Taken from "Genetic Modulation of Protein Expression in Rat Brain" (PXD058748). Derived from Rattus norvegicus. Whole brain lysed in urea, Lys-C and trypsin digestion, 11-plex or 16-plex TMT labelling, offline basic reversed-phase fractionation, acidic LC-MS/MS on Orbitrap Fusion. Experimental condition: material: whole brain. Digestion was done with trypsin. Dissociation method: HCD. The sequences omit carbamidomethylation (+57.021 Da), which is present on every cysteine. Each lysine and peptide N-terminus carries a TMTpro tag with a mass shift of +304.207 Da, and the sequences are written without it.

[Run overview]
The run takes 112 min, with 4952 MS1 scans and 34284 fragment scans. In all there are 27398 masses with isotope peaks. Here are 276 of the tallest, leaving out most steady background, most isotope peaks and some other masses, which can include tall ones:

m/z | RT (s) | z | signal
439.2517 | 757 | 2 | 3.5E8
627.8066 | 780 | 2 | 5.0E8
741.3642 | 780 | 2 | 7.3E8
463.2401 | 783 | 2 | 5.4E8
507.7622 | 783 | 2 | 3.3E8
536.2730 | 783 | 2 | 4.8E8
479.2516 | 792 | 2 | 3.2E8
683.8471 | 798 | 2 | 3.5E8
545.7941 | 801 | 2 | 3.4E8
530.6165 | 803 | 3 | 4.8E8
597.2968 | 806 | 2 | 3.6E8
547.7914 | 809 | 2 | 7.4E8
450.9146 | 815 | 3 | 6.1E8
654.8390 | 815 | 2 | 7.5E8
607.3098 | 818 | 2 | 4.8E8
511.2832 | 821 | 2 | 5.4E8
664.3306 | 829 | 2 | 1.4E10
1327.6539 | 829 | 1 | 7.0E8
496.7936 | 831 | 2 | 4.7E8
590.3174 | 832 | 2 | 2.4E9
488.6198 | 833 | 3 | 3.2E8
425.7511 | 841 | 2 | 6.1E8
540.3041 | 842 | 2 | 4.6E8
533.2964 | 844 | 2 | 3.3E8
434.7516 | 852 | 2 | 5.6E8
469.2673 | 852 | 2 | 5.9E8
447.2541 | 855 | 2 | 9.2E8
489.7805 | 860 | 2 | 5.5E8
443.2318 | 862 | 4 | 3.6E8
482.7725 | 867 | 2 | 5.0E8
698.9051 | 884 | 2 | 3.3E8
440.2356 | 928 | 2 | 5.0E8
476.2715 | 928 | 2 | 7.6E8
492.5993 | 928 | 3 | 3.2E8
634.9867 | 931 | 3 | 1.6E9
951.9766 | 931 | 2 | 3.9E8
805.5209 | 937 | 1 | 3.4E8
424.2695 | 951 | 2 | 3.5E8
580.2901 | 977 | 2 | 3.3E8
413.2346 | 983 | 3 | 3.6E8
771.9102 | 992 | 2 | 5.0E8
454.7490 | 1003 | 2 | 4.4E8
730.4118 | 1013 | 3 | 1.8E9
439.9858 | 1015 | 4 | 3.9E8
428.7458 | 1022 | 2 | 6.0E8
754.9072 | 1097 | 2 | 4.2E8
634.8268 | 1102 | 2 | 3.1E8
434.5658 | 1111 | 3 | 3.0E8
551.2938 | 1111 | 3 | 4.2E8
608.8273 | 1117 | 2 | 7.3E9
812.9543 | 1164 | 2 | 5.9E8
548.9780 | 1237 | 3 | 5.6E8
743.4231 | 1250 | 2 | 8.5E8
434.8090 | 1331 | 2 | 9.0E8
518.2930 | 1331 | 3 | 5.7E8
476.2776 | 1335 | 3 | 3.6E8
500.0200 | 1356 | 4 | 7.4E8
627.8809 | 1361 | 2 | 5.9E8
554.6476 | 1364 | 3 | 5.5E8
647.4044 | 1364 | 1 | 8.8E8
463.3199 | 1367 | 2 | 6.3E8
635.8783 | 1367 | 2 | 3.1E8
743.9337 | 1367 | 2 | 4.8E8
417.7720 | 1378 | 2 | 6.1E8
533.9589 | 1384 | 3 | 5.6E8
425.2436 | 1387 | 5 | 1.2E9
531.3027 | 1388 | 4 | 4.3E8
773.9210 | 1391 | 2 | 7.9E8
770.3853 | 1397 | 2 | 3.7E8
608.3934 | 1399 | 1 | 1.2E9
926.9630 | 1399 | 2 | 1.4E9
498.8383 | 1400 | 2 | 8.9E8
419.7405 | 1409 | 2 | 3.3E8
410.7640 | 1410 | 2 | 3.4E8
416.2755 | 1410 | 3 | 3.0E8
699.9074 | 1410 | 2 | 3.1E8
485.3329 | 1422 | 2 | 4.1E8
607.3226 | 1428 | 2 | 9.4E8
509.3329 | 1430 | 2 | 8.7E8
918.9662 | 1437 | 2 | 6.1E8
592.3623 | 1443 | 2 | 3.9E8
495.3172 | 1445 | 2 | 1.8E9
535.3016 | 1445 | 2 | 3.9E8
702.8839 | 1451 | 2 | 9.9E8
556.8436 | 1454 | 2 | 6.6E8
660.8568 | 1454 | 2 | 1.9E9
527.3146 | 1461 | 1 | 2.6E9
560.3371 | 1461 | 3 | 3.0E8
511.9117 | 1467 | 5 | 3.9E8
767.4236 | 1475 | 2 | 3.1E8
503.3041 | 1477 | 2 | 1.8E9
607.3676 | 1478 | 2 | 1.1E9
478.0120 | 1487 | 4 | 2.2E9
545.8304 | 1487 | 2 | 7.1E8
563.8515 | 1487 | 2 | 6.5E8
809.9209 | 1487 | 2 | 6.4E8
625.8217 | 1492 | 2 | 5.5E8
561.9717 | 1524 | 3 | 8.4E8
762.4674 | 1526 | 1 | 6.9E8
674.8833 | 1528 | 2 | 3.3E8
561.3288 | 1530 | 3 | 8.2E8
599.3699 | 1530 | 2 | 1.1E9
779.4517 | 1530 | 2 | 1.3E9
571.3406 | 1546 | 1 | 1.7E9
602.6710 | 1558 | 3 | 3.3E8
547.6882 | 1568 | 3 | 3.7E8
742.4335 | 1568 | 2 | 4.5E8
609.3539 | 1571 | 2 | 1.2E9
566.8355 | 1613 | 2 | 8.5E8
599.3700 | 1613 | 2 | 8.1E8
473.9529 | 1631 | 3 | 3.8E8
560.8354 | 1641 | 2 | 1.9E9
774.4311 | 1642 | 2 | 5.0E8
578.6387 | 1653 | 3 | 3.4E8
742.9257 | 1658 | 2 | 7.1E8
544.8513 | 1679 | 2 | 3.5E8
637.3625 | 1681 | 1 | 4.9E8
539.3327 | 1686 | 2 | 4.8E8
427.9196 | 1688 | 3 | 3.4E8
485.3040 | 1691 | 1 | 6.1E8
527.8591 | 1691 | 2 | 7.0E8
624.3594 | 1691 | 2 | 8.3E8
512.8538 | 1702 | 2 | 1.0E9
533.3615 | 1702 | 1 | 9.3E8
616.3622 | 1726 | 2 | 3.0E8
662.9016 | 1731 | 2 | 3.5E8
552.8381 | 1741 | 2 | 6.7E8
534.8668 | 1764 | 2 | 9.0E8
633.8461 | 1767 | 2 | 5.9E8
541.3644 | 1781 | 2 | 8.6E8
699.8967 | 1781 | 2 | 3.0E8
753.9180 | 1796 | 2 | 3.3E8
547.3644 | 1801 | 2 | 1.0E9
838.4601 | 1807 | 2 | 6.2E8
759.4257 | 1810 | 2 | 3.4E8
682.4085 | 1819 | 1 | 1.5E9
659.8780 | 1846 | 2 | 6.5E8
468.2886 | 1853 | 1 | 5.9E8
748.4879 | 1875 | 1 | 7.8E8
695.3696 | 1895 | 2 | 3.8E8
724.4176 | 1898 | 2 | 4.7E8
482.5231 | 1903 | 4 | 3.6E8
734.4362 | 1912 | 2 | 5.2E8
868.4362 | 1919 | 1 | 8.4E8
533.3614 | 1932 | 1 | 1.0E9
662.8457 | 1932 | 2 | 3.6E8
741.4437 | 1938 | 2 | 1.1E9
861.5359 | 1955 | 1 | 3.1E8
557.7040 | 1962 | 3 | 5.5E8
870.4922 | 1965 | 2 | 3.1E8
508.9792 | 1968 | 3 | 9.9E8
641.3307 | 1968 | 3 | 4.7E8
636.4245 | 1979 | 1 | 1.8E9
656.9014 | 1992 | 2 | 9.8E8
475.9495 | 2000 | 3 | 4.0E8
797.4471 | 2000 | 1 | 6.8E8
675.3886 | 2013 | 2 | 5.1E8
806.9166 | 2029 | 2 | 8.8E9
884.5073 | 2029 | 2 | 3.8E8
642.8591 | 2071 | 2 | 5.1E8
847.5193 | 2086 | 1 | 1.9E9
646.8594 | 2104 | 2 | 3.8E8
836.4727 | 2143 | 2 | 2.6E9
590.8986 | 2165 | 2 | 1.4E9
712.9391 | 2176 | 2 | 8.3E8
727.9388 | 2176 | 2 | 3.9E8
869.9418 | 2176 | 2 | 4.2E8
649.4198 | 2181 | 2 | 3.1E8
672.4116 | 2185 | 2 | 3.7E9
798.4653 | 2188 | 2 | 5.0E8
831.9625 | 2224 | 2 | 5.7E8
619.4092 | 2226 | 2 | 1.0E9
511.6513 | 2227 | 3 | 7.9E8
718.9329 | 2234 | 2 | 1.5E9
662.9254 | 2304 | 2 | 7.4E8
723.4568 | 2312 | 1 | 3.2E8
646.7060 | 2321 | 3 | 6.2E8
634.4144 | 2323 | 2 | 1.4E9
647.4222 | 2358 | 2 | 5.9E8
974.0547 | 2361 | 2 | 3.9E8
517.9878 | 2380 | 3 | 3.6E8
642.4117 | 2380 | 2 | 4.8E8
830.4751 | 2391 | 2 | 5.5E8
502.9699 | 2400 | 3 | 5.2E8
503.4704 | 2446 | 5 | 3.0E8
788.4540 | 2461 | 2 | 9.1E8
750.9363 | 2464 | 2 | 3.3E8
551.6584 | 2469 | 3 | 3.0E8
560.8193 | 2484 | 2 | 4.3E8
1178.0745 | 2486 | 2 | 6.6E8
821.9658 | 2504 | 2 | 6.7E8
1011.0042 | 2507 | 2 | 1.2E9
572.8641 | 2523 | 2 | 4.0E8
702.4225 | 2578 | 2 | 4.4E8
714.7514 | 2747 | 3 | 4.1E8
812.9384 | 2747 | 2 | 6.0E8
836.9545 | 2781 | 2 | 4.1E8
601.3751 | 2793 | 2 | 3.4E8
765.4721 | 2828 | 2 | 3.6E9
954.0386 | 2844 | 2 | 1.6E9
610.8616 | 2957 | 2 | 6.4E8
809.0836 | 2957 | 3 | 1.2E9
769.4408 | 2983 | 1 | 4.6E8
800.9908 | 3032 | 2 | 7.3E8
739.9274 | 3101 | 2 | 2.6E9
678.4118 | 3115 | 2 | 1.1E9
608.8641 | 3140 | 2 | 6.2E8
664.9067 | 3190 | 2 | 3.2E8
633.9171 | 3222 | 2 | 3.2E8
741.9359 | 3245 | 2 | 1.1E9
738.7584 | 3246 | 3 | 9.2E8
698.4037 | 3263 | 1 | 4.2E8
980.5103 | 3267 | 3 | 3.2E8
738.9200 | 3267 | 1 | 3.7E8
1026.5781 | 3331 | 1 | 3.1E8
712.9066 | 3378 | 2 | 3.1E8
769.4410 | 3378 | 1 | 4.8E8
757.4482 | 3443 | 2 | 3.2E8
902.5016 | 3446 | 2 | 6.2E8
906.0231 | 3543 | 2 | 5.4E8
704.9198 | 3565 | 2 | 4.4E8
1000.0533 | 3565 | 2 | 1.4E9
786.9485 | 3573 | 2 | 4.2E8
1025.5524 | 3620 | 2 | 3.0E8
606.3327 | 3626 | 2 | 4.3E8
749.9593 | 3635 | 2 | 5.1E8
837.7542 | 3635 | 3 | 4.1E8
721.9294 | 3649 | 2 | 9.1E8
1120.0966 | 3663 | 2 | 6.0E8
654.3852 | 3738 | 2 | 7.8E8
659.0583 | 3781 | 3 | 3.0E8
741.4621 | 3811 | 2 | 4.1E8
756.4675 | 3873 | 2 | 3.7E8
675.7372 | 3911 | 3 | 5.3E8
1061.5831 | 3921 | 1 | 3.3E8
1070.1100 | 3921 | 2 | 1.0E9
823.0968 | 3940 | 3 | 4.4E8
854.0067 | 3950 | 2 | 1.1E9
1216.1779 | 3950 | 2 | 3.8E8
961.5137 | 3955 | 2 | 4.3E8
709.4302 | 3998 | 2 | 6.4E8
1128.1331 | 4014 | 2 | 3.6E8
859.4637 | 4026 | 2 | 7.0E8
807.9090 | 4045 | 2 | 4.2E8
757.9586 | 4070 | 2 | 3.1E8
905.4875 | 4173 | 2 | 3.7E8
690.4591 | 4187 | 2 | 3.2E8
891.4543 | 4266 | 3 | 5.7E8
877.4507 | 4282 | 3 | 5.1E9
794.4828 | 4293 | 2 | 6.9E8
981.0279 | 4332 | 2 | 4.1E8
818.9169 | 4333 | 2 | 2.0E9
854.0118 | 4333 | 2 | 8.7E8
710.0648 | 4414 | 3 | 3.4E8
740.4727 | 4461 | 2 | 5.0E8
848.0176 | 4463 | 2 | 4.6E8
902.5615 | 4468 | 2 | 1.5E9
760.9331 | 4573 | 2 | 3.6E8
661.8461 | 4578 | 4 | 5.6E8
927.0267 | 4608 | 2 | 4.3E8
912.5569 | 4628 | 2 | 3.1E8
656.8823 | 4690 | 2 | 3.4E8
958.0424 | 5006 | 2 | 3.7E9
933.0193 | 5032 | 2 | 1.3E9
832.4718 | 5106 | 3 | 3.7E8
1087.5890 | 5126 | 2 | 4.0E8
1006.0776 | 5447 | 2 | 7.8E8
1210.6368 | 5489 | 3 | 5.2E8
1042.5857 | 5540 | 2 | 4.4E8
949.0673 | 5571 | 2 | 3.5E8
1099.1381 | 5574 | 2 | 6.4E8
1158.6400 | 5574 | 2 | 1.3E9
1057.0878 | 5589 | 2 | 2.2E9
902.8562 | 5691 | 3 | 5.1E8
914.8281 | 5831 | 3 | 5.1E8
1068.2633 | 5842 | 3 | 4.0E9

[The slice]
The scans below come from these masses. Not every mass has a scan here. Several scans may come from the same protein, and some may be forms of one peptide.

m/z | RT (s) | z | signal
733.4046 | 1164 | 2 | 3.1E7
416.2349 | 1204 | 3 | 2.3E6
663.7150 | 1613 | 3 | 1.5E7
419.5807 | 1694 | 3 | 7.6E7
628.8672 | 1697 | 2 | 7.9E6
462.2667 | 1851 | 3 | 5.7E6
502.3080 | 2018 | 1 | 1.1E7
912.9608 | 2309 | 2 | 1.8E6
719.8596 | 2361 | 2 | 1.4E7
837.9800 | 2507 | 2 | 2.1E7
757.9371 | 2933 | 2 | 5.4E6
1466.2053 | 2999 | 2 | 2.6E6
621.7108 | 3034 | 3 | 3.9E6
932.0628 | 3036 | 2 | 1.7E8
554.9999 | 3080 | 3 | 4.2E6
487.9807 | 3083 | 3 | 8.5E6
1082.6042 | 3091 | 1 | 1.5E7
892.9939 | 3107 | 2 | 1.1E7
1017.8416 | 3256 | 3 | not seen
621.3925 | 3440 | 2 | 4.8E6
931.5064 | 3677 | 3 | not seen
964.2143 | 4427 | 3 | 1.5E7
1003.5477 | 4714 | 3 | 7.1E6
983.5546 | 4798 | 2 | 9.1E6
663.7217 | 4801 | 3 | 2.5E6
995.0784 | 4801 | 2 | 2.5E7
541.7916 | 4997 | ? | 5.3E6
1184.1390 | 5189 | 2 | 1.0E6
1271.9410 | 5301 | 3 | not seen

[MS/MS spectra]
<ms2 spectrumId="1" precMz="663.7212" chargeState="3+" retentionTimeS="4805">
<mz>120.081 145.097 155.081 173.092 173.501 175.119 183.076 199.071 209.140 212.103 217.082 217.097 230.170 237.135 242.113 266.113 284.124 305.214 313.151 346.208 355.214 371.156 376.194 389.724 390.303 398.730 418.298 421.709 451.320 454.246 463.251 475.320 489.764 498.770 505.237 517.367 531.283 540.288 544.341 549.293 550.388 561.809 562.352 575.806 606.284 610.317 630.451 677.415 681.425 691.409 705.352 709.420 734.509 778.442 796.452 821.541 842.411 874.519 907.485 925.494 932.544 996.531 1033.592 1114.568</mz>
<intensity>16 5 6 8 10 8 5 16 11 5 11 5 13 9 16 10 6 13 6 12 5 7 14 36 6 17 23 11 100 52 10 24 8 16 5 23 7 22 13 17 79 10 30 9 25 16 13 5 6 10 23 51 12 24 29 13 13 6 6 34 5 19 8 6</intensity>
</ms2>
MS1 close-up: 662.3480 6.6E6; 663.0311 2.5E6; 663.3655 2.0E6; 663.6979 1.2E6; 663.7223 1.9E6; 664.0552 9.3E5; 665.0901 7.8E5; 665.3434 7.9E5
Peak annotations: y1 +K 451.320, y2 +V 550.388, y4 +AL 734.509, y5 +S 821.541, b2 +GL 475.320, b3 +S 562.352, b4 +F 709.420, b5 +S 796.452, b6 +E 925.494, b7 +A 996.531, b3-18 544.341, b4-18 691.409, b5-18 778.442, b6-18 907.485, a4 681.425, internal AT-28 145.097, internal AT-18 155.081, internal AT 173.092, internal SE-18 199.071, internal SE 217.082, F immonium 120.081, whole tag 305.214
Assignment: GLSFSEATASALVK
Posterior probability: 99%
Not ruled out: none found
Source protein: Gamma-adducin (Add3, Q62847)

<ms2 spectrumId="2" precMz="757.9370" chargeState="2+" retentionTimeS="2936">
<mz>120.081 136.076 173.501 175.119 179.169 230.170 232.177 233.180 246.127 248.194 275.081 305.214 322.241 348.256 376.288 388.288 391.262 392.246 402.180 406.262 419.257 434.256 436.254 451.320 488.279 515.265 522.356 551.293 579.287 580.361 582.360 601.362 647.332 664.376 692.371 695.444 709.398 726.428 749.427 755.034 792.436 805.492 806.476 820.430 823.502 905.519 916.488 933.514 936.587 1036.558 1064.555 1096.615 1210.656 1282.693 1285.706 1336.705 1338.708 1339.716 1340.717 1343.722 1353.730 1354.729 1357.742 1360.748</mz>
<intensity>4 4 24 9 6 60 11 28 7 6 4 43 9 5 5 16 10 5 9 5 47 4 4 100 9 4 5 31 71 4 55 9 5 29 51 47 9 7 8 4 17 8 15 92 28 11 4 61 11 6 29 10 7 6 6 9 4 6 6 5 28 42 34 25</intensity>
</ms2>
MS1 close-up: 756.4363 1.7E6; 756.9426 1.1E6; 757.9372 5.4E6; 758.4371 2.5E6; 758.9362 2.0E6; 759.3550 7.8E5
Peak annotations: y1 +K 451.320, y2 +M 582.360, y3 +L 695.444, y4 +Q 823.502, y5 +I 936.587, y6 +C 1096.615, b1 +N 419.257, b2 +C 579.287, b3 +I 692.371, b4 +Q 820.430, b5 +L 933.514, b6 +M 1064.555, y4-18 805.492, y4-17 806.476, b5-17 916.488, a1 391.262, a2 551.293, a3 664.376, a4 792.436, a5 905.519, a6 1036.558, parent-17^2+ 749.427, internal CIQ 402.180, internal CIQL 515.265, whole tag 305.214
Assignment: NCIQLMK
Posterior probability: 99%
Not ruled out: none found
Source protein: Tripeptidyl-peptidase 2 (Tpp2, Q64560)

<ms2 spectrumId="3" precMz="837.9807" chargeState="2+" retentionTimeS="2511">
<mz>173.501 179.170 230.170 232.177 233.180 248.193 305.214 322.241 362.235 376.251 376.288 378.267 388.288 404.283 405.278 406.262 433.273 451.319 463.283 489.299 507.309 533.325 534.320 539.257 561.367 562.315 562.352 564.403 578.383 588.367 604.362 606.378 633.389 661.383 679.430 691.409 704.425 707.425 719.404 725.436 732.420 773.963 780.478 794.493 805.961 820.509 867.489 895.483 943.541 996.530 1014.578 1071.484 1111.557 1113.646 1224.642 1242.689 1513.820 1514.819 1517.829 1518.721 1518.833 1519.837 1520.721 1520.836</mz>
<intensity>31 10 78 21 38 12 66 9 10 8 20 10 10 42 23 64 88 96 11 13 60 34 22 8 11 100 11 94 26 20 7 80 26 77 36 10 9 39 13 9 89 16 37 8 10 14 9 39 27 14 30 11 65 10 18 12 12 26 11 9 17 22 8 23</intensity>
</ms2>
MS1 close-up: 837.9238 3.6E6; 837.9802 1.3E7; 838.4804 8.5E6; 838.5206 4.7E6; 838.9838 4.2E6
Peak annotations: y1 +K 451.319, y2 +L 564.403, y4 +ES 780.478, y5 +Y 943.541, y7 +LG 1113.646, y8 +E 1242.689, b1 +G 362.235, b2 +A 433.273, b3 +E 562.315, b5 +LG 732.420, b6 +Y 895.483, b8 +ES 1111.557, b9 +L 1224.642, a2 405.278, a3 534.320, a5 704.425, a6 867.489, whole tag 305.214
Assignment: GAELGYESLK
Posterior probability: 98%
Not ruled out: none found
Source protein: Unconventional myosin-Va (Myo5a, Q9QYF3)

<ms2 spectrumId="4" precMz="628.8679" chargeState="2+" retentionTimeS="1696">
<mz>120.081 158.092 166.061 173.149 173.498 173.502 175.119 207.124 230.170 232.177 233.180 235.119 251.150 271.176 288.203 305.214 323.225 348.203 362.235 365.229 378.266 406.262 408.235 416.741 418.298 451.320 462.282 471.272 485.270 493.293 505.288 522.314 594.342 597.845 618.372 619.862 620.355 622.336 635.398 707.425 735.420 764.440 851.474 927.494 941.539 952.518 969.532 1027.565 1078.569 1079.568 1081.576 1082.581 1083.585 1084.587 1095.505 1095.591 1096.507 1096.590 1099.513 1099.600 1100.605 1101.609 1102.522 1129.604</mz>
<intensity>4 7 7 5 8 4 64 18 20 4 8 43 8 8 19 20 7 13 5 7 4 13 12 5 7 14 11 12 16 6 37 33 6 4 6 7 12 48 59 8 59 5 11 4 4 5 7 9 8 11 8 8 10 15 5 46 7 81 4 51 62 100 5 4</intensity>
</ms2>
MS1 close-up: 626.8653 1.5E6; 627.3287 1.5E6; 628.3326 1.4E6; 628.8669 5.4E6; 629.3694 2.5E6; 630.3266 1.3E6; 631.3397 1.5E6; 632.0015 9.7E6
Peak annotations: y1 +R 175.119, y2 +L 288.203, y4 +PH 522.314, y5 +L 635.398, y6 +E 764.440, y7 +S 851.474, b1 +T 406.262, b2 +S 493.293, b3 +E 622.336, b4 +L 735.420, b6 +PH 969.532, b6^2+ 485.270, y1-17 158.092, y2-17 271.176, y3-17 408.235, y4-17 505.288, y5-17 618.372, a1 378.266, a3 594.342, a4 707.425, a6 941.539, parent-18^2+ 619.862, parent-17^2+ 620.355, internal LPH 348.203, whole tag 305.214
Assignment: TSELPHLR
Posterior probability: 99%
Not ruled out: none found
Source protein: Unconventional myosin-Va (Myo5a, Q9QYF3)

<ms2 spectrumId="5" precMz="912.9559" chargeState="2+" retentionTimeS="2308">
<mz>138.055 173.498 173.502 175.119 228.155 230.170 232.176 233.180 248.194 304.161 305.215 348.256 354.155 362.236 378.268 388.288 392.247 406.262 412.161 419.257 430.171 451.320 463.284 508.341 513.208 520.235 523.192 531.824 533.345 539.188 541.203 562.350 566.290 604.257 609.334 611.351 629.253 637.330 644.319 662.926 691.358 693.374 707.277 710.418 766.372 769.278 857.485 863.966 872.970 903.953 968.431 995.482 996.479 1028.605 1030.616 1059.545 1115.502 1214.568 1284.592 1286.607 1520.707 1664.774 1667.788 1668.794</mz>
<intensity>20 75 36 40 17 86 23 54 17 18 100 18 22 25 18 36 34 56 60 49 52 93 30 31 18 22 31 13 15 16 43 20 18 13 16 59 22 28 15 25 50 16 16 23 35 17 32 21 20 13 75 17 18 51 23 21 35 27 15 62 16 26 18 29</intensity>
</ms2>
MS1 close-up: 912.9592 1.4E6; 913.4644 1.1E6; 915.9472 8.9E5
Peak annotations: y1 +K 451.320, y2 +C 611.351, y3 +V 710.418, y4 +F 857.485, y6 +SD 1059.545, b1 +T 406.262, b2 +C 566.290, b3 +A 637.330, b4 +E 766.372, b6 +SD 968.431, b7 +F 1115.502, b8 +V 1214.568, a1 378.268, a3 609.334, parent-18^2+ 903.953, whole tag 305.215
Assignment: TCAESDFVCK
Posterior probability: 99%
Not ruled out: none found
Source protein: Very low-density lipoprotein receptor (Vldlr, P98166)

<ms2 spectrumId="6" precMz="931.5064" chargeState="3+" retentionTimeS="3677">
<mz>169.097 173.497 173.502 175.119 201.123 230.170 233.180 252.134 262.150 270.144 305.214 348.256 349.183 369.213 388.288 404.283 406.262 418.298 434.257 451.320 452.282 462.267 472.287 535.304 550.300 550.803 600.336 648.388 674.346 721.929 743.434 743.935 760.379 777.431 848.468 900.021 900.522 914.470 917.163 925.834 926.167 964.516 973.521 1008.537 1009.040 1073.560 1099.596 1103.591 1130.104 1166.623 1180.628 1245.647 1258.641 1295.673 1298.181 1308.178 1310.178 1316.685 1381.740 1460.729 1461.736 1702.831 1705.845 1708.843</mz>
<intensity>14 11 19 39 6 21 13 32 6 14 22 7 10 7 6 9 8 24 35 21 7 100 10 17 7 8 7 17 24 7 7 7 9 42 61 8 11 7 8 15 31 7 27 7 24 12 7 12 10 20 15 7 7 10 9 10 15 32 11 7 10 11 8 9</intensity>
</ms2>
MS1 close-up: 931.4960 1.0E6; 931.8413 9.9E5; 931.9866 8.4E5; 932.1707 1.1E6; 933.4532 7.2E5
Peak annotations: y1 +R 175.119, y2 +S 262.150, y3 +S 349.183, y4 +I 462.267, y6 +PD 674.346, y20^2+ 1008.537, b1 +E 434.257, b2 +T 535.304, b3 +L 648.388, b4 +E 777.431, b5 +A 848.468, y8-17 914.470, y12-17 1258.641, y14-17 1460.729, b8-18 1099.596, a1 406.262, parent-17^3+ 925.834, internal AP 169.097, internal TV 201.123, internal PAT-18 252.134, internal PAT 270.144, internal PATV 369.213, whole tag 305.214, parent-17^3+ 13C 926.167, y14-17 13C 1461.736
Assignment: ETLEAPATVVTTGSSLTRPDISSR
Posterior probability: 90%
Not ruled out: none found
Source protein: Mitochondrial antiviral-signaling protein (Mavs, Q66HG9)

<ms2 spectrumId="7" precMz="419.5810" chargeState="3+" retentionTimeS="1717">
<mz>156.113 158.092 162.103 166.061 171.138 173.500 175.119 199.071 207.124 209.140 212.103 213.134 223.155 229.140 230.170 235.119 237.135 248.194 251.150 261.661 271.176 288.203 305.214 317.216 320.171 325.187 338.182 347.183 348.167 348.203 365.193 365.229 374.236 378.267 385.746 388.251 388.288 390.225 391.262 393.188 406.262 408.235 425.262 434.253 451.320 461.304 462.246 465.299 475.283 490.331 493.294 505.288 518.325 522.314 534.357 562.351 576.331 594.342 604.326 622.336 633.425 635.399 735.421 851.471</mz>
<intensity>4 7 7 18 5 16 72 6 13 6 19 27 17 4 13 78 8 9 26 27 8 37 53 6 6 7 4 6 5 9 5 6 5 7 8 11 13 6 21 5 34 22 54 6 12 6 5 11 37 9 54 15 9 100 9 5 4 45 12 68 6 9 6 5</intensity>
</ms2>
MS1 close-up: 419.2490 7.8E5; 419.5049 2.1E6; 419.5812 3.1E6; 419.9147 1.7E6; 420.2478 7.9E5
Same neutral mass as scan 4, at another charge and at about the same time. The peaks in common include that scan's b2, b3, b4, y1, y2, y4, y5 and y7.
Peak annotations: y1 +R 175.119, y2 +L 288.203, y3 +H 425.262, y3^2+ 213.134, y4 +P 522.314, y4^2+ 261.661, y5 +L 635.399, y7 +SE 851.471, b1 +T 406.262, b2 +S 493.294, b3 +E 622.336, b4 +L 735.421, y1-17 158.092, y2-17 271.176, y3-17 408.235, y4-17 505.288, b2-18 475.283, b3-18 604.326, a1 378.267, a2 465.299, a3 594.342, internal PH-28 207.124, internal HL-28 223.155, internal PH 235.119, internal HL 251.150, internal LPH 348.203, whole tag 305.214
Assignment: TSELPHLR
Posterior probability: 99%
Not ruled out: none found
Source protein: Unconventional myosin-Va (Myo5a, Q9QYF3)

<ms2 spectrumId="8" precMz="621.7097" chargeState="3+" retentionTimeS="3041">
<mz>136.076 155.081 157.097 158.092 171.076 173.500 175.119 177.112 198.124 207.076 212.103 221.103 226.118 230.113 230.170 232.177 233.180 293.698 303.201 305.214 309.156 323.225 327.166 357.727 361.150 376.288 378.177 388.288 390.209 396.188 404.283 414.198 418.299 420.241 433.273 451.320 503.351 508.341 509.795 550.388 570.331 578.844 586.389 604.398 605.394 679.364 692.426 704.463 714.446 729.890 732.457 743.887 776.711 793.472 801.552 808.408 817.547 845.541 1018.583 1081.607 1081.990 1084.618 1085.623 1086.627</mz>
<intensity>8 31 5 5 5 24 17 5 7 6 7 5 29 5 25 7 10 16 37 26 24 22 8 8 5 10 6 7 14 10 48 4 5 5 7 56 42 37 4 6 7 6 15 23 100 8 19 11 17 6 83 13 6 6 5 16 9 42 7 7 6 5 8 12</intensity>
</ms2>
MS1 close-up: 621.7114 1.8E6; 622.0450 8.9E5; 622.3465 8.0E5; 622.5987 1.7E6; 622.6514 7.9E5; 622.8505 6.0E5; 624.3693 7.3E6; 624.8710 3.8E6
Peak annotations: y1 +K 451.320, y2 +G 508.341, y3 +P 605.394, y3^2+ 303.201, y4 +S 692.426, y5 +T 793.472, y8 +PGA 1018.583, y8^2+ 509.795, b1 +V 404.283, b2 +V 503.351, b3 +T 604.398, b4 +Q 732.457, b5 +L 845.541, b3-18 586.389, b4-18 714.446, a1 376.288, a4 704.463, a5 817.547, internal PG 155.081, internal TQ-18 212.103, internal PGA 226.118, internal TQ 230.113, internal PGAT 327.166, internal PGATS 414.198, whole tag 305.214
Assignment: VVTQLPGATSPGK
Posterior probability: 99%
Not ruled out: none found
Source protein: G protein-regulated inducer of neurite outgrowth 1 (Gprin1, A0A8I6AJM0)

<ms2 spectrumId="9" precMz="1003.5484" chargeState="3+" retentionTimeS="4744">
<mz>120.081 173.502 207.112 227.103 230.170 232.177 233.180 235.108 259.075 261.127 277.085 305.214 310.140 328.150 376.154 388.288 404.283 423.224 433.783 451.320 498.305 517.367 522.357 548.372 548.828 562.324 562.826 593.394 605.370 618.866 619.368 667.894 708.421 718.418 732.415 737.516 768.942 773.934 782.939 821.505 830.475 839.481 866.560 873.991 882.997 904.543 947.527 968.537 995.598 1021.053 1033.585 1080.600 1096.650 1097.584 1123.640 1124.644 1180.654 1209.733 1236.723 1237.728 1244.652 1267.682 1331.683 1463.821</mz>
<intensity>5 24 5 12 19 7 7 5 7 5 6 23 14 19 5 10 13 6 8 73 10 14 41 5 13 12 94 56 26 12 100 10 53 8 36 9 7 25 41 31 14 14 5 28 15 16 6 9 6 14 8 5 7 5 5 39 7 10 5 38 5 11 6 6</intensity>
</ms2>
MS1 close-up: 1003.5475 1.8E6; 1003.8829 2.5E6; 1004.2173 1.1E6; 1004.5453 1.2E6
Peak annotations: y1 +K 451.320, y2 +A 522.357, y3 +A 593.394, y4 +D 708.421, y5 +L 821.505, y6 +M[Oxidation] 968.537, y7 +E 1097.584, y8 +F 1244.652, y9 +S 1331.683, b1 +K 737.516, b2 +E 866.560, b2^2+ 433.783, b3 +E 995.598, b3^2+ 498.305, b4 +E 1124.644, b4^2+ 562.826, b5 +I 1237.728, b5^2+ 619.368, b6^2+ +P 667.894, b7 +E 1463.821, b7^2+ 732.415, b8^2+ +T 782.939, b9^2+ +I 839.481, b10^2+ +S 882.997, b12^2+ +FE 1021.053, y6-64 904.543, y7-64 1033.585, y8-64 1180.654, y9-64 1267.682, b8-18^2+ 773.934, b9-18^2+ 830.475, b10-18^2+ 873.991, b11-18^2+ 947.527, a4 1096.650, a5 1209.733, internal SF-28 207.112, internal PE 227.103, internal SF 235.108, internal EM[Oxidation]-18 259.075, internal M[Oxidation]L 261.127, internal EM[Oxidation] 277.085, internal PET-18 310.140, internal PET 328.150, internal M[Oxidation]LD 376.154, F immonium 120.081, whole tag 305.214
Assignment: KEEEIPETISFEM[Oxidation]LDAAK
Posterior probability: 99%
Not ruled out: none found
Source protein: Protein FAM162A (Fam162a, Q4QQV3)

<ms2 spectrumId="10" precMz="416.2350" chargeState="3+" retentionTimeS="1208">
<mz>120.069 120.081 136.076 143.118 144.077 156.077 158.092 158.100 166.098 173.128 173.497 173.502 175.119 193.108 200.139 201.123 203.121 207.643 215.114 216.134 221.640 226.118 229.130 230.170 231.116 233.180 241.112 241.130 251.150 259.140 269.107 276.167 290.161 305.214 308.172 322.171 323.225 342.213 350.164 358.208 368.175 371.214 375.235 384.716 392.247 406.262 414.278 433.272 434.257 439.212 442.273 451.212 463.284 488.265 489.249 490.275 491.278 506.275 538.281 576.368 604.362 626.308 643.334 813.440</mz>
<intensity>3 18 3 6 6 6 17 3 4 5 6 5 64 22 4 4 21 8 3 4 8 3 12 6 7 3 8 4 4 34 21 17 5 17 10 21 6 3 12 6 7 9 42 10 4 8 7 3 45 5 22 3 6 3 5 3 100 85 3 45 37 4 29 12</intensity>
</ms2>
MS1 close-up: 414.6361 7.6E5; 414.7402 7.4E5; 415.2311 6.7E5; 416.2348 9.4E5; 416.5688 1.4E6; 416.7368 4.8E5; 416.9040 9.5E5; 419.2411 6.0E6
Peak annotations: y1 +R 175.119, y2 +T 276.167, y3 +V 375.235, y4 +M 506.275, y5 +H 643.334, y5^2+ 322.171, y7 +GI 813.440, b1 +E 434.257, b2 +G 491.278, b3 +I 604.362, b4^2+ +H 371.214, y1-17 158.092, y2-17 259.140, y3-17 358.208, y4-18 488.265, y4-17 489.249, y5-17 626.308, a1 406.262, a2 463.284, a3 576.368, internal VT-28 173.128, internal VT 201.123, internal MV-28 203.121, internal MV 231.116, internal HM-28 241.112, internal IH 251.150, internal HM 269.107, internal GIH 308.172, internal HMV 368.175, internal GIHM 439.212, whole tag 305.214
Assignment: EGIHMVTR
Posterior probability: 99%
Not ruled out: none found
Source protein: X-ray repair cross complementing 5 (Xrcc5, A0ABK0LB79)

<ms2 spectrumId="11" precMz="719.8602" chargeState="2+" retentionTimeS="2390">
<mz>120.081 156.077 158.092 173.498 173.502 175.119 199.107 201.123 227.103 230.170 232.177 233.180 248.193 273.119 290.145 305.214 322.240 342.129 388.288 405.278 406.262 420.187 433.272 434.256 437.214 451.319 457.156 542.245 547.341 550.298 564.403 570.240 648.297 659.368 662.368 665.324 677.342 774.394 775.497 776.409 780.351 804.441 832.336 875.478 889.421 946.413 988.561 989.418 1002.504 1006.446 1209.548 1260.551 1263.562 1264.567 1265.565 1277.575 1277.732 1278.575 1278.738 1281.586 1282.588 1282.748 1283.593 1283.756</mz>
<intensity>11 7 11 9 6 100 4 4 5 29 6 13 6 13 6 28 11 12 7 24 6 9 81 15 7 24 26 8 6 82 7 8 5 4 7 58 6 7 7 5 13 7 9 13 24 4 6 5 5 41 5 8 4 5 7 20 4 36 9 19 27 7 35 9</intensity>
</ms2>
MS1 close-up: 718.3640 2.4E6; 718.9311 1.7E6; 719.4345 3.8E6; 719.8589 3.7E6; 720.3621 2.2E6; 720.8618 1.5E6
Peak annotations: y1 +R 175.119, y2 +D 290.145, y3 +F 437.214, y4 +L 550.298, y5 +D 665.324, y6 +D 780.351, y8 +PE 1006.446, b1 +Q 433.272, b3 +PE 659.368, b4 +D 774.394, b5 +D 889.421, b6 +L 1002.504, y1-17 158.092, y2-17 273.119, y3-17 420.187, y5-17 648.297, y8-17 989.418, a1 405.278, internal PE-28 199.107, internal PE 227.103, internal PED 342.129, internal PEDD 457.156, internal PEDDL 570.240, F immonium 120.081, whole tag 305.214
Assignment: QPEDDLFDR
Posterior probability: 99%
Not ruled out: none found
Source protein: DNA topoisomerase 1 (Top1, Q9WUL0)

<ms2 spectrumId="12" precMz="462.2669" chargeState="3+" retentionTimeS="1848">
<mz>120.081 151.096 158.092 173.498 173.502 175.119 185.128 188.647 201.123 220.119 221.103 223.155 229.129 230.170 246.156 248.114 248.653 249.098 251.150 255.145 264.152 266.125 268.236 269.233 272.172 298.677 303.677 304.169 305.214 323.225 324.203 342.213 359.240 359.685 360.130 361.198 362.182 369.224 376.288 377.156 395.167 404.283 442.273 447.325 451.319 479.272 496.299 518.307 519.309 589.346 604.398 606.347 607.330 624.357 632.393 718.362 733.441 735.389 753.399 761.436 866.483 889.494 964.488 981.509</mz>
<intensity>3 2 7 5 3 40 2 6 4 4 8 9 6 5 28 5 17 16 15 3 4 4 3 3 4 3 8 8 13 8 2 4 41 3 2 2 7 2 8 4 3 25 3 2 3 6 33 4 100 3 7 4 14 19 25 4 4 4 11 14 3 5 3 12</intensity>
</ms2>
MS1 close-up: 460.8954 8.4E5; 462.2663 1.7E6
Peak annotations: y1 +R 175.119, y2 +A 246.156, y3 +L 359.240, y4 +H 496.299, y4^2+ 248.653, y5 +Q 624.357, y6 +E 753.399, y7 +L 866.483, y8 +D 981.509, b1 +V 404.283, b2 +D 519.309, b3 +L 632.393, b4 +E 761.436, b5 +Q 889.494, y1-17 158.092, y2-17 229.129, y3-17 342.213, y4-17 479.272, y5-17 607.330, y5-17^2+ 304.169, y6-18 735.389, y8-17 964.488, a1 376.288, a3 604.398, a4 733.441, internal LA 185.128, internal HL-28 223.155, internal HL 251.150, internal QH 266.125, internal EQH-18 377.156, internal EQH 395.167, whole tag 305.214
Assignment: VDLEQHLAR
Posterior probability: 99%
Not ruled out: none found
Source protein: Protein tweety homolog (Ttyh2, D4A4P8)

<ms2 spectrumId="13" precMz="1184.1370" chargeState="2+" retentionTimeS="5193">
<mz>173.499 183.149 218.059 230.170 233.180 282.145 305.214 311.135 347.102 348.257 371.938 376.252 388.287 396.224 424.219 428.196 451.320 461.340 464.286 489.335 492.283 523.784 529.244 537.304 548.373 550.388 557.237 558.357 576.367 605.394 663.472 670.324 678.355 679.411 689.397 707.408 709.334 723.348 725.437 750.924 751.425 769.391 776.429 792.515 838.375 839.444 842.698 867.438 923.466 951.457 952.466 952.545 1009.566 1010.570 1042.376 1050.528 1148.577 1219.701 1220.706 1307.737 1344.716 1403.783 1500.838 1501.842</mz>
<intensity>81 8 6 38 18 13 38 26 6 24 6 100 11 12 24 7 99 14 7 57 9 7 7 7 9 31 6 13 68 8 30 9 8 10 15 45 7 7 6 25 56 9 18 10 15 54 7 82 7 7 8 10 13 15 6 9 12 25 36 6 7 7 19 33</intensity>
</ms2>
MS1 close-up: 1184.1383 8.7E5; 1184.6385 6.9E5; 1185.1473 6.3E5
Peak annotations: y1 +K 451.320, y2 +V 550.388, y3 +L 663.472, y4 +E 792.515, y5 +C 952.545, y6 +G 1009.566, y8 +PL 1219.701, y10 +PS 1403.783, y11 +P 1500.838, y11^2+ 750.924, b1 +A 376.252, b2 +L 489.335, b3 +S 576.367, b4 +M 707.408, b5 +C 867.438, b8 +PPS 1148.577, b3-18 558.357, b4-18 689.397, a1 348.257, a2 461.340, a3 548.373, a4 679.411, a5 839.444, internal GC 218.059, internal PPS 282.145, internal GCE 347.102, internal PLGC 428.196, internal PPSPL 492.283, internal PLGCE 557.237, internal PLGCEL 670.324, whole tag 305.214, y6 13C 1010.570, y8 13C 1220.706, y11 13C 1501.842
Assignment: ALSMCPPSPLGCELVK
Posterior probability: 99%
Not ruled out: none found
Source protein: Insulin-like growth factor-binding protein 5 (Igfbp5, P24594)

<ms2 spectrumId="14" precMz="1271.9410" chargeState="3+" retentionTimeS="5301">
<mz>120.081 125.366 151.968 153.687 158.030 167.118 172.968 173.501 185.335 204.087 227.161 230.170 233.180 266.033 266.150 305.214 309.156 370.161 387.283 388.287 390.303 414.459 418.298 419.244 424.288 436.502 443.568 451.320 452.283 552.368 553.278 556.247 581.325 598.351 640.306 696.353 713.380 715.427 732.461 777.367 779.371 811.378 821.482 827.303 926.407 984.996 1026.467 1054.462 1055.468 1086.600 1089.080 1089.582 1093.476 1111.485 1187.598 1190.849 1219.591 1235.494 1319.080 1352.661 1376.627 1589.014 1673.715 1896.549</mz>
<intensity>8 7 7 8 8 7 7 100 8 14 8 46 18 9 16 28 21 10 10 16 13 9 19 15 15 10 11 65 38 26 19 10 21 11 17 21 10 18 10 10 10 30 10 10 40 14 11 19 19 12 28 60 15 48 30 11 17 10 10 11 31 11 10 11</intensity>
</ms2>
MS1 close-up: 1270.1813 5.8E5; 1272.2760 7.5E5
Peak annotations: y1 +K 451.320, y2 +T 552.368, y3 +Y 715.427, y6 +LEE 1086.600, y18^2+ 1219.591, b1 +F 452.283, b2 +E 581.325, b3 +D 696.353, b4 +D 811.378, b5 +D 926.407, b6 +Q 1054.462, b7 +G 1111.485, b10 +PPA 1376.627, y18-64^2+ 1187.598, b7-18 1093.476, a1 424.288, a6 1026.467, internal PPA 266.150, internal PPN 309.156, internal PPNPF 553.278, internal PPNPFS 640.306, F immonium 120.081, whole tag 305.214, b6 13C 1055.468
Assignment: FEDDDQGPPAPPNPFSHLM[Oxidation]EGELEEYTK
Posterior probability: 90%
Not ruled out: none found
Source protein: Gamma-adducin (Add3, Q62847)

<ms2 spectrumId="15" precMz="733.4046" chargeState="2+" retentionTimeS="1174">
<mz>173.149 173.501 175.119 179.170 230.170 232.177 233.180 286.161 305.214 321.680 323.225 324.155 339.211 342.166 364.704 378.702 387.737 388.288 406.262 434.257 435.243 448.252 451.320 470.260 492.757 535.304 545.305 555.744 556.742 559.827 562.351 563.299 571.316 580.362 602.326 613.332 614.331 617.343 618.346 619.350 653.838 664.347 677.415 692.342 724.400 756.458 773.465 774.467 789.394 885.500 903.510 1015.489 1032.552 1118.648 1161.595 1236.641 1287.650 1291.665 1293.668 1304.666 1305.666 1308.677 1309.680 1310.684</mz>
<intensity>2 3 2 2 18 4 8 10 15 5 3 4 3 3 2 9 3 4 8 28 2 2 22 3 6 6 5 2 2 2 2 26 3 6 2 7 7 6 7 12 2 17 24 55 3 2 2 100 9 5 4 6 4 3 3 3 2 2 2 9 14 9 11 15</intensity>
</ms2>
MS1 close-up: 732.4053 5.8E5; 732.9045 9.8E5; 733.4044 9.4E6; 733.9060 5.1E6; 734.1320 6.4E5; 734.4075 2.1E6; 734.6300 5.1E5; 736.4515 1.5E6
Peak annotations: y1 +K 451.320, y2 +E 580.362, y3 +P 677.415, y4 +P 774.467, y4^2+ 387.737, y5 +E 903.510, y6 +E 1032.552, b1 +E 434.257, b2 +E 563.299, b3 +E 692.342, b4 +P 789.394, b6 +PE 1015.489, y2-18 562.351, y4-18 756.458, y5-18 885.500, a1 406.262, a2 535.304, a3 664.347, parent-18^2+ 724.400, internal EPP 324.155, whole tag 305.214
Assignment: EEEPPEK
Posterior probability: 99%
Not ruled out: none found
Source protein: SAP domain-containing ribonucleoprotein (Sarnp, Q498U4)

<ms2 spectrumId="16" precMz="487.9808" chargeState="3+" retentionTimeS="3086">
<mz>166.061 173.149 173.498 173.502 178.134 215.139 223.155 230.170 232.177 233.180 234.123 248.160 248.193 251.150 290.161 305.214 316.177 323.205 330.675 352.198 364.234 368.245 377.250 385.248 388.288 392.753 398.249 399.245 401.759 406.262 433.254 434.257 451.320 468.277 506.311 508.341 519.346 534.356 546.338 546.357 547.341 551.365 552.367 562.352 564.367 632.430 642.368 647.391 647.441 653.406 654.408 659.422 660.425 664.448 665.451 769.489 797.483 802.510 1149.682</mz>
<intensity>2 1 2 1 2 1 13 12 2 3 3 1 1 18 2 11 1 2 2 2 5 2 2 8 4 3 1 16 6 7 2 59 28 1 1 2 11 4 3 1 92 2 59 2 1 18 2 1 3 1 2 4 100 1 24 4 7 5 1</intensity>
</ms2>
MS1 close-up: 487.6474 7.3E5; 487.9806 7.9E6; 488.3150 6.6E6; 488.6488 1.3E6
Peak annotations: y1 +K 451.320, y2 +T 552.367, y3 +L 665.451, y4 +H 802.510, y4^2+ 401.759, b1 +E 434.257, b2 +L 547.341, b3 +L 660.425, b4 +H 797.483, b4^2+ 399.245, b6^2+ +LT 506.311, y2-18 534.356, y3-18 647.441, y4-18^2+ 392.753, a1 406.262, a2 519.346, a3 632.430, a4 769.489, internal LT 215.139, internal LH-28 223.155, internal LH 251.150, internal HLT 352.198, internal LLH 364.234, whole tag 305.214
Assignment: ELLHLTK
Posterior probability: 99%
Not ruled out: none found
Source protein: WD repeat, SAM and U-box domain-containing protein 1 (Wdsub1, Q5FVN8)

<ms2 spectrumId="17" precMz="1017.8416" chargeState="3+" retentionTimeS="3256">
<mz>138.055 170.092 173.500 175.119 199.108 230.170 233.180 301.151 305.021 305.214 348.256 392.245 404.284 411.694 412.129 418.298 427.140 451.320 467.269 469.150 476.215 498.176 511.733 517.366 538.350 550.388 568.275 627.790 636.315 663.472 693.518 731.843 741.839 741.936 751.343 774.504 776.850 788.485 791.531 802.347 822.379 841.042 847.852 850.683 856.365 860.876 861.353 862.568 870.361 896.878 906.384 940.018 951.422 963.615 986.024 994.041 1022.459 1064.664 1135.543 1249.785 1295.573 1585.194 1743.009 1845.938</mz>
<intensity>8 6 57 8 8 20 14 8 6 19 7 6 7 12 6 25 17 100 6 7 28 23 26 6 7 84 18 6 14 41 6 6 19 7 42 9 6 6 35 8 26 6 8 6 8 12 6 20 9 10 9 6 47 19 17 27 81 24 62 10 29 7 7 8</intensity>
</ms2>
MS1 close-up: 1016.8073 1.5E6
Peak annotations: y1 +K 451.320, y2 +V 550.388, y3 +I 663.472, y4 +Q 791.531, y5 +A 862.568, y6 +T 963.615, y7 +T 1064.664, b3 +TDD 636.315, b4 +D 751.343, b5 +A 822.379, b6 +E 951.422, b7 +A 1022.459, b8 +I 1135.543, b9 +C 1295.573, y4-17 774.504, internal TAQ 301.151, whole tag 305.214
Assignment: TDDDAEAICSM[Oxidation]CNALTTAQIVK
Posterior probability: 90%
Not ruled out: none found
Source protein: Unconventional myosin-Va (Myo5a, Q9QYF3)

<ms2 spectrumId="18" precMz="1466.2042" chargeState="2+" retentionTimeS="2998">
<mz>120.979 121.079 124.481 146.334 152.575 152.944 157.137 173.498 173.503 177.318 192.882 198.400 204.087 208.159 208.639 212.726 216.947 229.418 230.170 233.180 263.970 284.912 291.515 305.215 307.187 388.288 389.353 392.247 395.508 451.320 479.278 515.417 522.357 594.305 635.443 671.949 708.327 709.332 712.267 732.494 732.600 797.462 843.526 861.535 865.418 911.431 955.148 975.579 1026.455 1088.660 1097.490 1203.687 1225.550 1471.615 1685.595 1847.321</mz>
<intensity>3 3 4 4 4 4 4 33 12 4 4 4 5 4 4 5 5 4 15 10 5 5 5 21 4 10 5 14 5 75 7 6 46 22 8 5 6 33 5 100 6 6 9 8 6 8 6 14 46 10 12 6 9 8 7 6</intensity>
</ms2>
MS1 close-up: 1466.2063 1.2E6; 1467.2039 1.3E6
Peak annotations: y1 +K 451.320, y2 +A 522.357, y3 +L 635.443, y4 +P 732.494, y5 +E 861.535, y6 +N 975.579, y7 +L 1088.660, y8 +D 1203.687, b1 +S 392.247, b2 +S 479.278, b3 +D 594.305, b4 +D 709.332, b6 +TT 911.431, b7 +D 1026.455, b8 +A 1097.490, b9 +Q 1225.550, b11 +MD 1471.615, y5-18 843.526, whole tag 305.215
Assignment: SSDDTTDAQMDEQDLNEPLAK
Posterior probability: 99%
Not ruled out: none found
Source protein: Sarcolemmal membrane-associated protein (Slmap, A0A8I5ZPF2)

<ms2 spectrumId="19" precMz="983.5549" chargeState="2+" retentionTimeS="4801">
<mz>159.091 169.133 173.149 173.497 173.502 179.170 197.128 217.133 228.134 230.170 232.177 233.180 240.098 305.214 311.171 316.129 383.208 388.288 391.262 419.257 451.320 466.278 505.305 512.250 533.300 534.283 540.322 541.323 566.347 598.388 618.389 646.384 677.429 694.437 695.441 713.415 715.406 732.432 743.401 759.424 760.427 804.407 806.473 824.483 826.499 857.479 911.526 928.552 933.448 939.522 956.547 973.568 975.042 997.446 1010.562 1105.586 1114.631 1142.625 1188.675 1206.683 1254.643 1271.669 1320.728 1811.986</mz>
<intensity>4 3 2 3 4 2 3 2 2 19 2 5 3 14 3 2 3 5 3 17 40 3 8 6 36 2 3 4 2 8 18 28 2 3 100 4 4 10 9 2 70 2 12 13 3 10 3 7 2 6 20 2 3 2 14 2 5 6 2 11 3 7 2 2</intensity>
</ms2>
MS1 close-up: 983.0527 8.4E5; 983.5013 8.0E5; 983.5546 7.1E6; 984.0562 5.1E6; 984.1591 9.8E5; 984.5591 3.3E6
Peak annotations: y1 +K 451.320, y2 +F 598.388, y3 +P 695.441, y4 +E 824.483, y5 +W 1010.562, y7 +PV 1206.683, y8 +N 1320.728, b1 +N 419.257, b2 +N 533.300, b3 +L 646.384, b4 +N 760.427, b5 +P 857.479, b6 +V 956.547, b7 +W 1142.625, b8 +E 1271.669, y3-18 677.429, y4-18 806.473, y7-18 1188.675, b4-17 743.401, b6-17 939.522, b8-17 1254.643, a1 391.262, a2 505.305, a3 618.389, a4 732.432, a6 928.552, a7 1114.631, parent-17^2+ 975.042, internal PV-28 169.133, internal PV 197.128, internal NL 228.134, internal NPV 311.171, internal WE 316.129, internal PVW 383.208, internal PVWE 512.250, W immonium 159.091, whole tag 305.214
Assignment: NNLNPVWEPFK
Posterior probability: 99%
Not ruled out: none found
Source protein: Copine-7 (Cpne7, H1UBN0)

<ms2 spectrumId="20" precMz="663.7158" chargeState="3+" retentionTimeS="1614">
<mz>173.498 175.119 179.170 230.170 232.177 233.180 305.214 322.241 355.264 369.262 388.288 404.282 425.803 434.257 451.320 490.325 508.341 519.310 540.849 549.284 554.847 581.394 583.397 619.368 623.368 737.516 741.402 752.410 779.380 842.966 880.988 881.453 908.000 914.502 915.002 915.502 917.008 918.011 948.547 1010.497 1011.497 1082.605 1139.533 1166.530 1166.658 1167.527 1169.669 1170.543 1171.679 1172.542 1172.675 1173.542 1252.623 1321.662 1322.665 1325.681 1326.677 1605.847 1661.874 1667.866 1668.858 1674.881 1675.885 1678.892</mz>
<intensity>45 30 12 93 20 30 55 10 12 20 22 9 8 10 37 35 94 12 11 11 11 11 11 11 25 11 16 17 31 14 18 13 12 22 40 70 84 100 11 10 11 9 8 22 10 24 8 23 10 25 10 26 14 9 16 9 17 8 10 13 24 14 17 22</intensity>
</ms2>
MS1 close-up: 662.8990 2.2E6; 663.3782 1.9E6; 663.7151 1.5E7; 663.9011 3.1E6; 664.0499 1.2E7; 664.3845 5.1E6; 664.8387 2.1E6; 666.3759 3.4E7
Peak annotations: y1 +K 451.320, y2 +G 508.341, y3 +D 623.368, y4 +E 752.410, y5 +E 881.453, y6 +E 1010.497, y7 +E 1139.533, y8 +L 1252.623, b1 +K 737.516, b1^2+ 369.262, b2^2+ +L 425.803, b3^2+ +E 490.325, b4^2+ +E 554.847, b5^2+ +E 619.368, b7^2+ +ED 741.402, whole tag 305.214, y6 13C 1011.497
Assignment: KLEEEEDGK
Posterior probability: 99%
Not ruled out: none found
Source protein: DNA topoisomerase 1 (Top1, Q9WUL0)

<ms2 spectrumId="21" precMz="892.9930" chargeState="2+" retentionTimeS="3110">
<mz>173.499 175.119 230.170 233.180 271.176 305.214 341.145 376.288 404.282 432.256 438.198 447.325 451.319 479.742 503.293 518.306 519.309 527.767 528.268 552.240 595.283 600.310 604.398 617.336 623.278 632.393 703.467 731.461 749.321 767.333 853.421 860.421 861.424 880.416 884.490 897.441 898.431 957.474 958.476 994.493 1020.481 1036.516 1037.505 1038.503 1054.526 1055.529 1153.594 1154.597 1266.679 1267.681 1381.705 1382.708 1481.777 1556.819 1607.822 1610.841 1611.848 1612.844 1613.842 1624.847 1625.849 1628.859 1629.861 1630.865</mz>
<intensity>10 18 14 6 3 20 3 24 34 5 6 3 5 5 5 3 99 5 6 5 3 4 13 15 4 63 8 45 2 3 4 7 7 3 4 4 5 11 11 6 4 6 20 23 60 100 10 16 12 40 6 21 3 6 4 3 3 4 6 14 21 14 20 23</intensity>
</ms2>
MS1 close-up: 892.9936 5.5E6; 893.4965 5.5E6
Peak annotations: y1 +R 175.119, y4 +GSL 432.256, y5 +A 503.293, y6 +N 617.336, y9 +GGE 860.421, y10 +P 957.474, y11 +P 1054.526, y11^2+ 527.767, y12 +V 1153.594, y13 +I 1266.679, y14 +D 1381.705, b1 +V 404.282, b2 +D 519.309, b3 +I 632.393, b4 +V 731.461, y2-17 271.176, y6-17 600.310, y11-18 1036.516, y11-17 1037.505, a1 376.288, a3 604.398, a4 703.467, internal PGGE 341.145, internal PPGGE 438.198, internal PPGGEN 552.240, whole tag 305.214, y11^2+ 13C 528.268, y9 13C 861.424, y10 13C 958.476, y11-17 13C 1038.503
Assignment: VDIVPPGGENAGSLR
Posterior probability: 99%
Not ruled out: none found
Source protein: G protein-regulated inducer of neurite outgrowth 1 (Gprin1, A0A8I6AJM0)

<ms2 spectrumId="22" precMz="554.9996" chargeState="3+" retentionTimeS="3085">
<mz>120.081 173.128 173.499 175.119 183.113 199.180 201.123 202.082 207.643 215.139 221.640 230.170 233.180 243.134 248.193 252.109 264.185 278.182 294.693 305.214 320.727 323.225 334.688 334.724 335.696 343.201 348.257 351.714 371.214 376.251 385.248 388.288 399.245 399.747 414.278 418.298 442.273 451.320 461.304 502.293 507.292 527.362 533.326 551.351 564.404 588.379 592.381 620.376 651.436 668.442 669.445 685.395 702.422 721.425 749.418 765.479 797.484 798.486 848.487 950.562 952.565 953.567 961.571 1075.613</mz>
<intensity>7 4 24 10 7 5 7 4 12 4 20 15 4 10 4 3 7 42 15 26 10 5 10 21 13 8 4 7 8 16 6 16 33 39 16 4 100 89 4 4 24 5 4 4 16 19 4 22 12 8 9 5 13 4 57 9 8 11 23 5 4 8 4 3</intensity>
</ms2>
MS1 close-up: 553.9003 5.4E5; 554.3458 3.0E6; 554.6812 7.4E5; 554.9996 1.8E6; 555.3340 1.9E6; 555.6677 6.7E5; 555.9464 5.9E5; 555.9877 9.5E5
Peak annotations: y1 +K 451.320, y2 +H 588.379, y2^2+ 294.693, y3 +N 702.422, y3^2+ 351.714, b1 +A 376.251, b2 +M 507.292, b3 +I 620.376, b4 +E 749.418, b5 +V 848.487, b6 +I 961.571, b7 +N 1075.613, y3-17 685.395, y3-17^2+ 343.201, y4-17 798.486, y4-17^2+ 399.747, a1 348.257, a3 592.381, a4 721.425, whole tag 305.214
Assignment: AMIEVINHK
Posterior probability: 99%
Not ruled out: none found
Source protein: Tripeptidyl-peptidase 2 (Tpp2, Q64560)
Further peaks fit a co-eluting peptide: HLLEVNSLK, charge 3, m/z 554.35; its peaks: y2 564.404, y3 651.436, b3 668.442, y4 765.479, b4 797.484

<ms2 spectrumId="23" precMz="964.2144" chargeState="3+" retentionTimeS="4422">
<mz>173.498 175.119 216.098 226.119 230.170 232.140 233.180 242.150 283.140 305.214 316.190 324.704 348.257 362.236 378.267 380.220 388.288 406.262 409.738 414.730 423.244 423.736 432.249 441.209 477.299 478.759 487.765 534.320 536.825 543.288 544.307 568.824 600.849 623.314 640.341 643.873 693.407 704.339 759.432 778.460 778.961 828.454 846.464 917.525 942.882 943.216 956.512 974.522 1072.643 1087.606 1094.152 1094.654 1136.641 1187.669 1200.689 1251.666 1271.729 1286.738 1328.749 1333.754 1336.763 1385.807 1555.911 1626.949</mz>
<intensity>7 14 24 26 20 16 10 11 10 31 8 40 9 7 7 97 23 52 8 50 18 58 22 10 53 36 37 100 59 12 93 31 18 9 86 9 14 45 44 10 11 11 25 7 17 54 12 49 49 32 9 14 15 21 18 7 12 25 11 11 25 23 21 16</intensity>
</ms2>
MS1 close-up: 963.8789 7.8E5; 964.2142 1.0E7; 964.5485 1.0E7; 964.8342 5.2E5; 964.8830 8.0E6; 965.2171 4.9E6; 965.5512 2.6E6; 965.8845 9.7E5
Peak annotations: y1 +R 175.119, y6 704.339, y7 +K 1136.641, y7^2+ 568.824, y8 +D 1251.666, b1 +T 406.262, b2 +A 477.299, b3 +G 534.320, b5 +PQ 759.432, b6 +S 846.464, b7 +Q 974.522, b8 +L 1087.606, b9 +L 1200.689, b10 +A 1271.729, b11 +G 1328.749, b16^2+ 1094.152, y5-64 543.288, y6-64 640.341, y7-64 1072.643, y7-64^2+ 536.825, y8-64 1187.669, y9-64 1286.738, y10-64 1385.807, y12-64 1555.911, y13-64 1626.949, b6-18 828.454, b7-18 956.512, a1 378.267, parent-64^3+ 942.882, internal AGP 226.119, internal LAG 242.150, internal GPQ 283.140, internal PQSQ 441.209, whole tag 305.214, parent-64^3+ 13C 943.216, b16^2+ 13C 1094.654
Assignment: TAGPQSQLLAGIVVDKPPSTM[Oxidation]R
Posterior probability: 99%
Not ruled out: none found
Source protein: Gamma-adducin (Add3, Q62847)

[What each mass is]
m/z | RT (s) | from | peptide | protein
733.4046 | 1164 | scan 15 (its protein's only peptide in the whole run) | EEEPPEK | Sarnp (rests on one peptide)
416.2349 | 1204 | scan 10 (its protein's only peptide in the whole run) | EGIHMVTR | Xrcc5 (rests on one peptide)
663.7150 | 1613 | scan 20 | KLEEEEDGK | Top1
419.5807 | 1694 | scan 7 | TSELPHLR | Myo5a
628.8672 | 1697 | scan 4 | TSELPHLR | Myo5a
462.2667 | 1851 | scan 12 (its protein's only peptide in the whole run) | VDLEQHLAR | Ttyh2 (rests on one peptide)
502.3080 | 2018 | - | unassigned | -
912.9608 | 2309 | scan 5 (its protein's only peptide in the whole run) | TCAESDFVCK | Vldlr (rests on one peptide)
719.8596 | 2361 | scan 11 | QPEDDLFDR | Top1
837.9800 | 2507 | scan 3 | GAELGYESLK | Myo5a
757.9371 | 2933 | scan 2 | NCIQLMK | Tpp2
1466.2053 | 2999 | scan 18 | SSDDTTDAQMDEQDLNEPLAK | Slmap
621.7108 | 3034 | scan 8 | VVTQLPGATSPGK | Gprin1
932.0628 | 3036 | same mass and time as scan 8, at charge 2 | VVTQLPGATSPGK | Gprin1
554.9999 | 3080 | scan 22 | AMIEVINHK | Tpp2
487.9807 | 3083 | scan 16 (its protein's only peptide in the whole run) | ELLHLTK | Wdsub1 (rests on one peptide)
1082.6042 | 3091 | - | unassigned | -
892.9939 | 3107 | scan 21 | VDIVPPGGENAGSLR | Gprin1
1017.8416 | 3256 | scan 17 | TDDDAEAICSM[Oxidation]CNALTTAQIVK | Myo5a
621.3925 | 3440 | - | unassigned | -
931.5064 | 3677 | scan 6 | ETLEAPATVVTTGSSLTRPDISSR | Mavs
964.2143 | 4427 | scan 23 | TAGPQSQLLAGIVVDKPPSTM[Oxidation]R | Add3
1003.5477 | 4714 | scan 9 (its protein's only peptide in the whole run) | KEEEIPETISFEM[Oxidation]LDAAK | Fam162a (rests on one peptide)
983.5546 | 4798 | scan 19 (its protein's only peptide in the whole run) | NNLNPVWEPFK | Cpne7 (rests on one peptide)
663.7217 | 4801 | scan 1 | GLSFSEATASALVK | Add3
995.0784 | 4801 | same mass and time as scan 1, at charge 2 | GLSFSEATASALVK | Add3
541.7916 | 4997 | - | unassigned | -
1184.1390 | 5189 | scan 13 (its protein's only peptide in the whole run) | ALSMCPPSPLGCELVK | Igfbp5 (rests on one peptide)
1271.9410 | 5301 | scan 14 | FEDDDQGPPAPPNPFSHLM[Oxidation]EGELEEYTK | Add3

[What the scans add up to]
- Scans 1, 14 and 23: 3 peptides of Gamma-adducin (Add3, Q62847). These scans cover residues 178-191 and 518-567 of its 705 residues.
- Scans 2 and 22: 2 peptides of Tripeptidyl-peptidase 2 (Tpp2, Q64560). These scans cover residues 313-321 and 1217-1223 of its 1249 residues.
- Scans 3, 4, 7 and 17: 3 peptides of Unconventional myosin-Va (Myo5a, Q9QYF3). These scans cover residues 56-63, 1198-1207 and 1733-1754 of its 1828 residues.
- Scans 8 and 21: 2 peptides of G protein-regulated inducer of neurite outgrowth 1 (Gprin1, A0A8I6AJM0). These scans cover residues 172-186 and 549-561 of its 914 residues.
- Scans 11 and 20: 2 peptides of DNA topoisomerase 1 (Top1, Q9WUL0). These scans cover residues 166-174 and 561-569 of its 767 residues.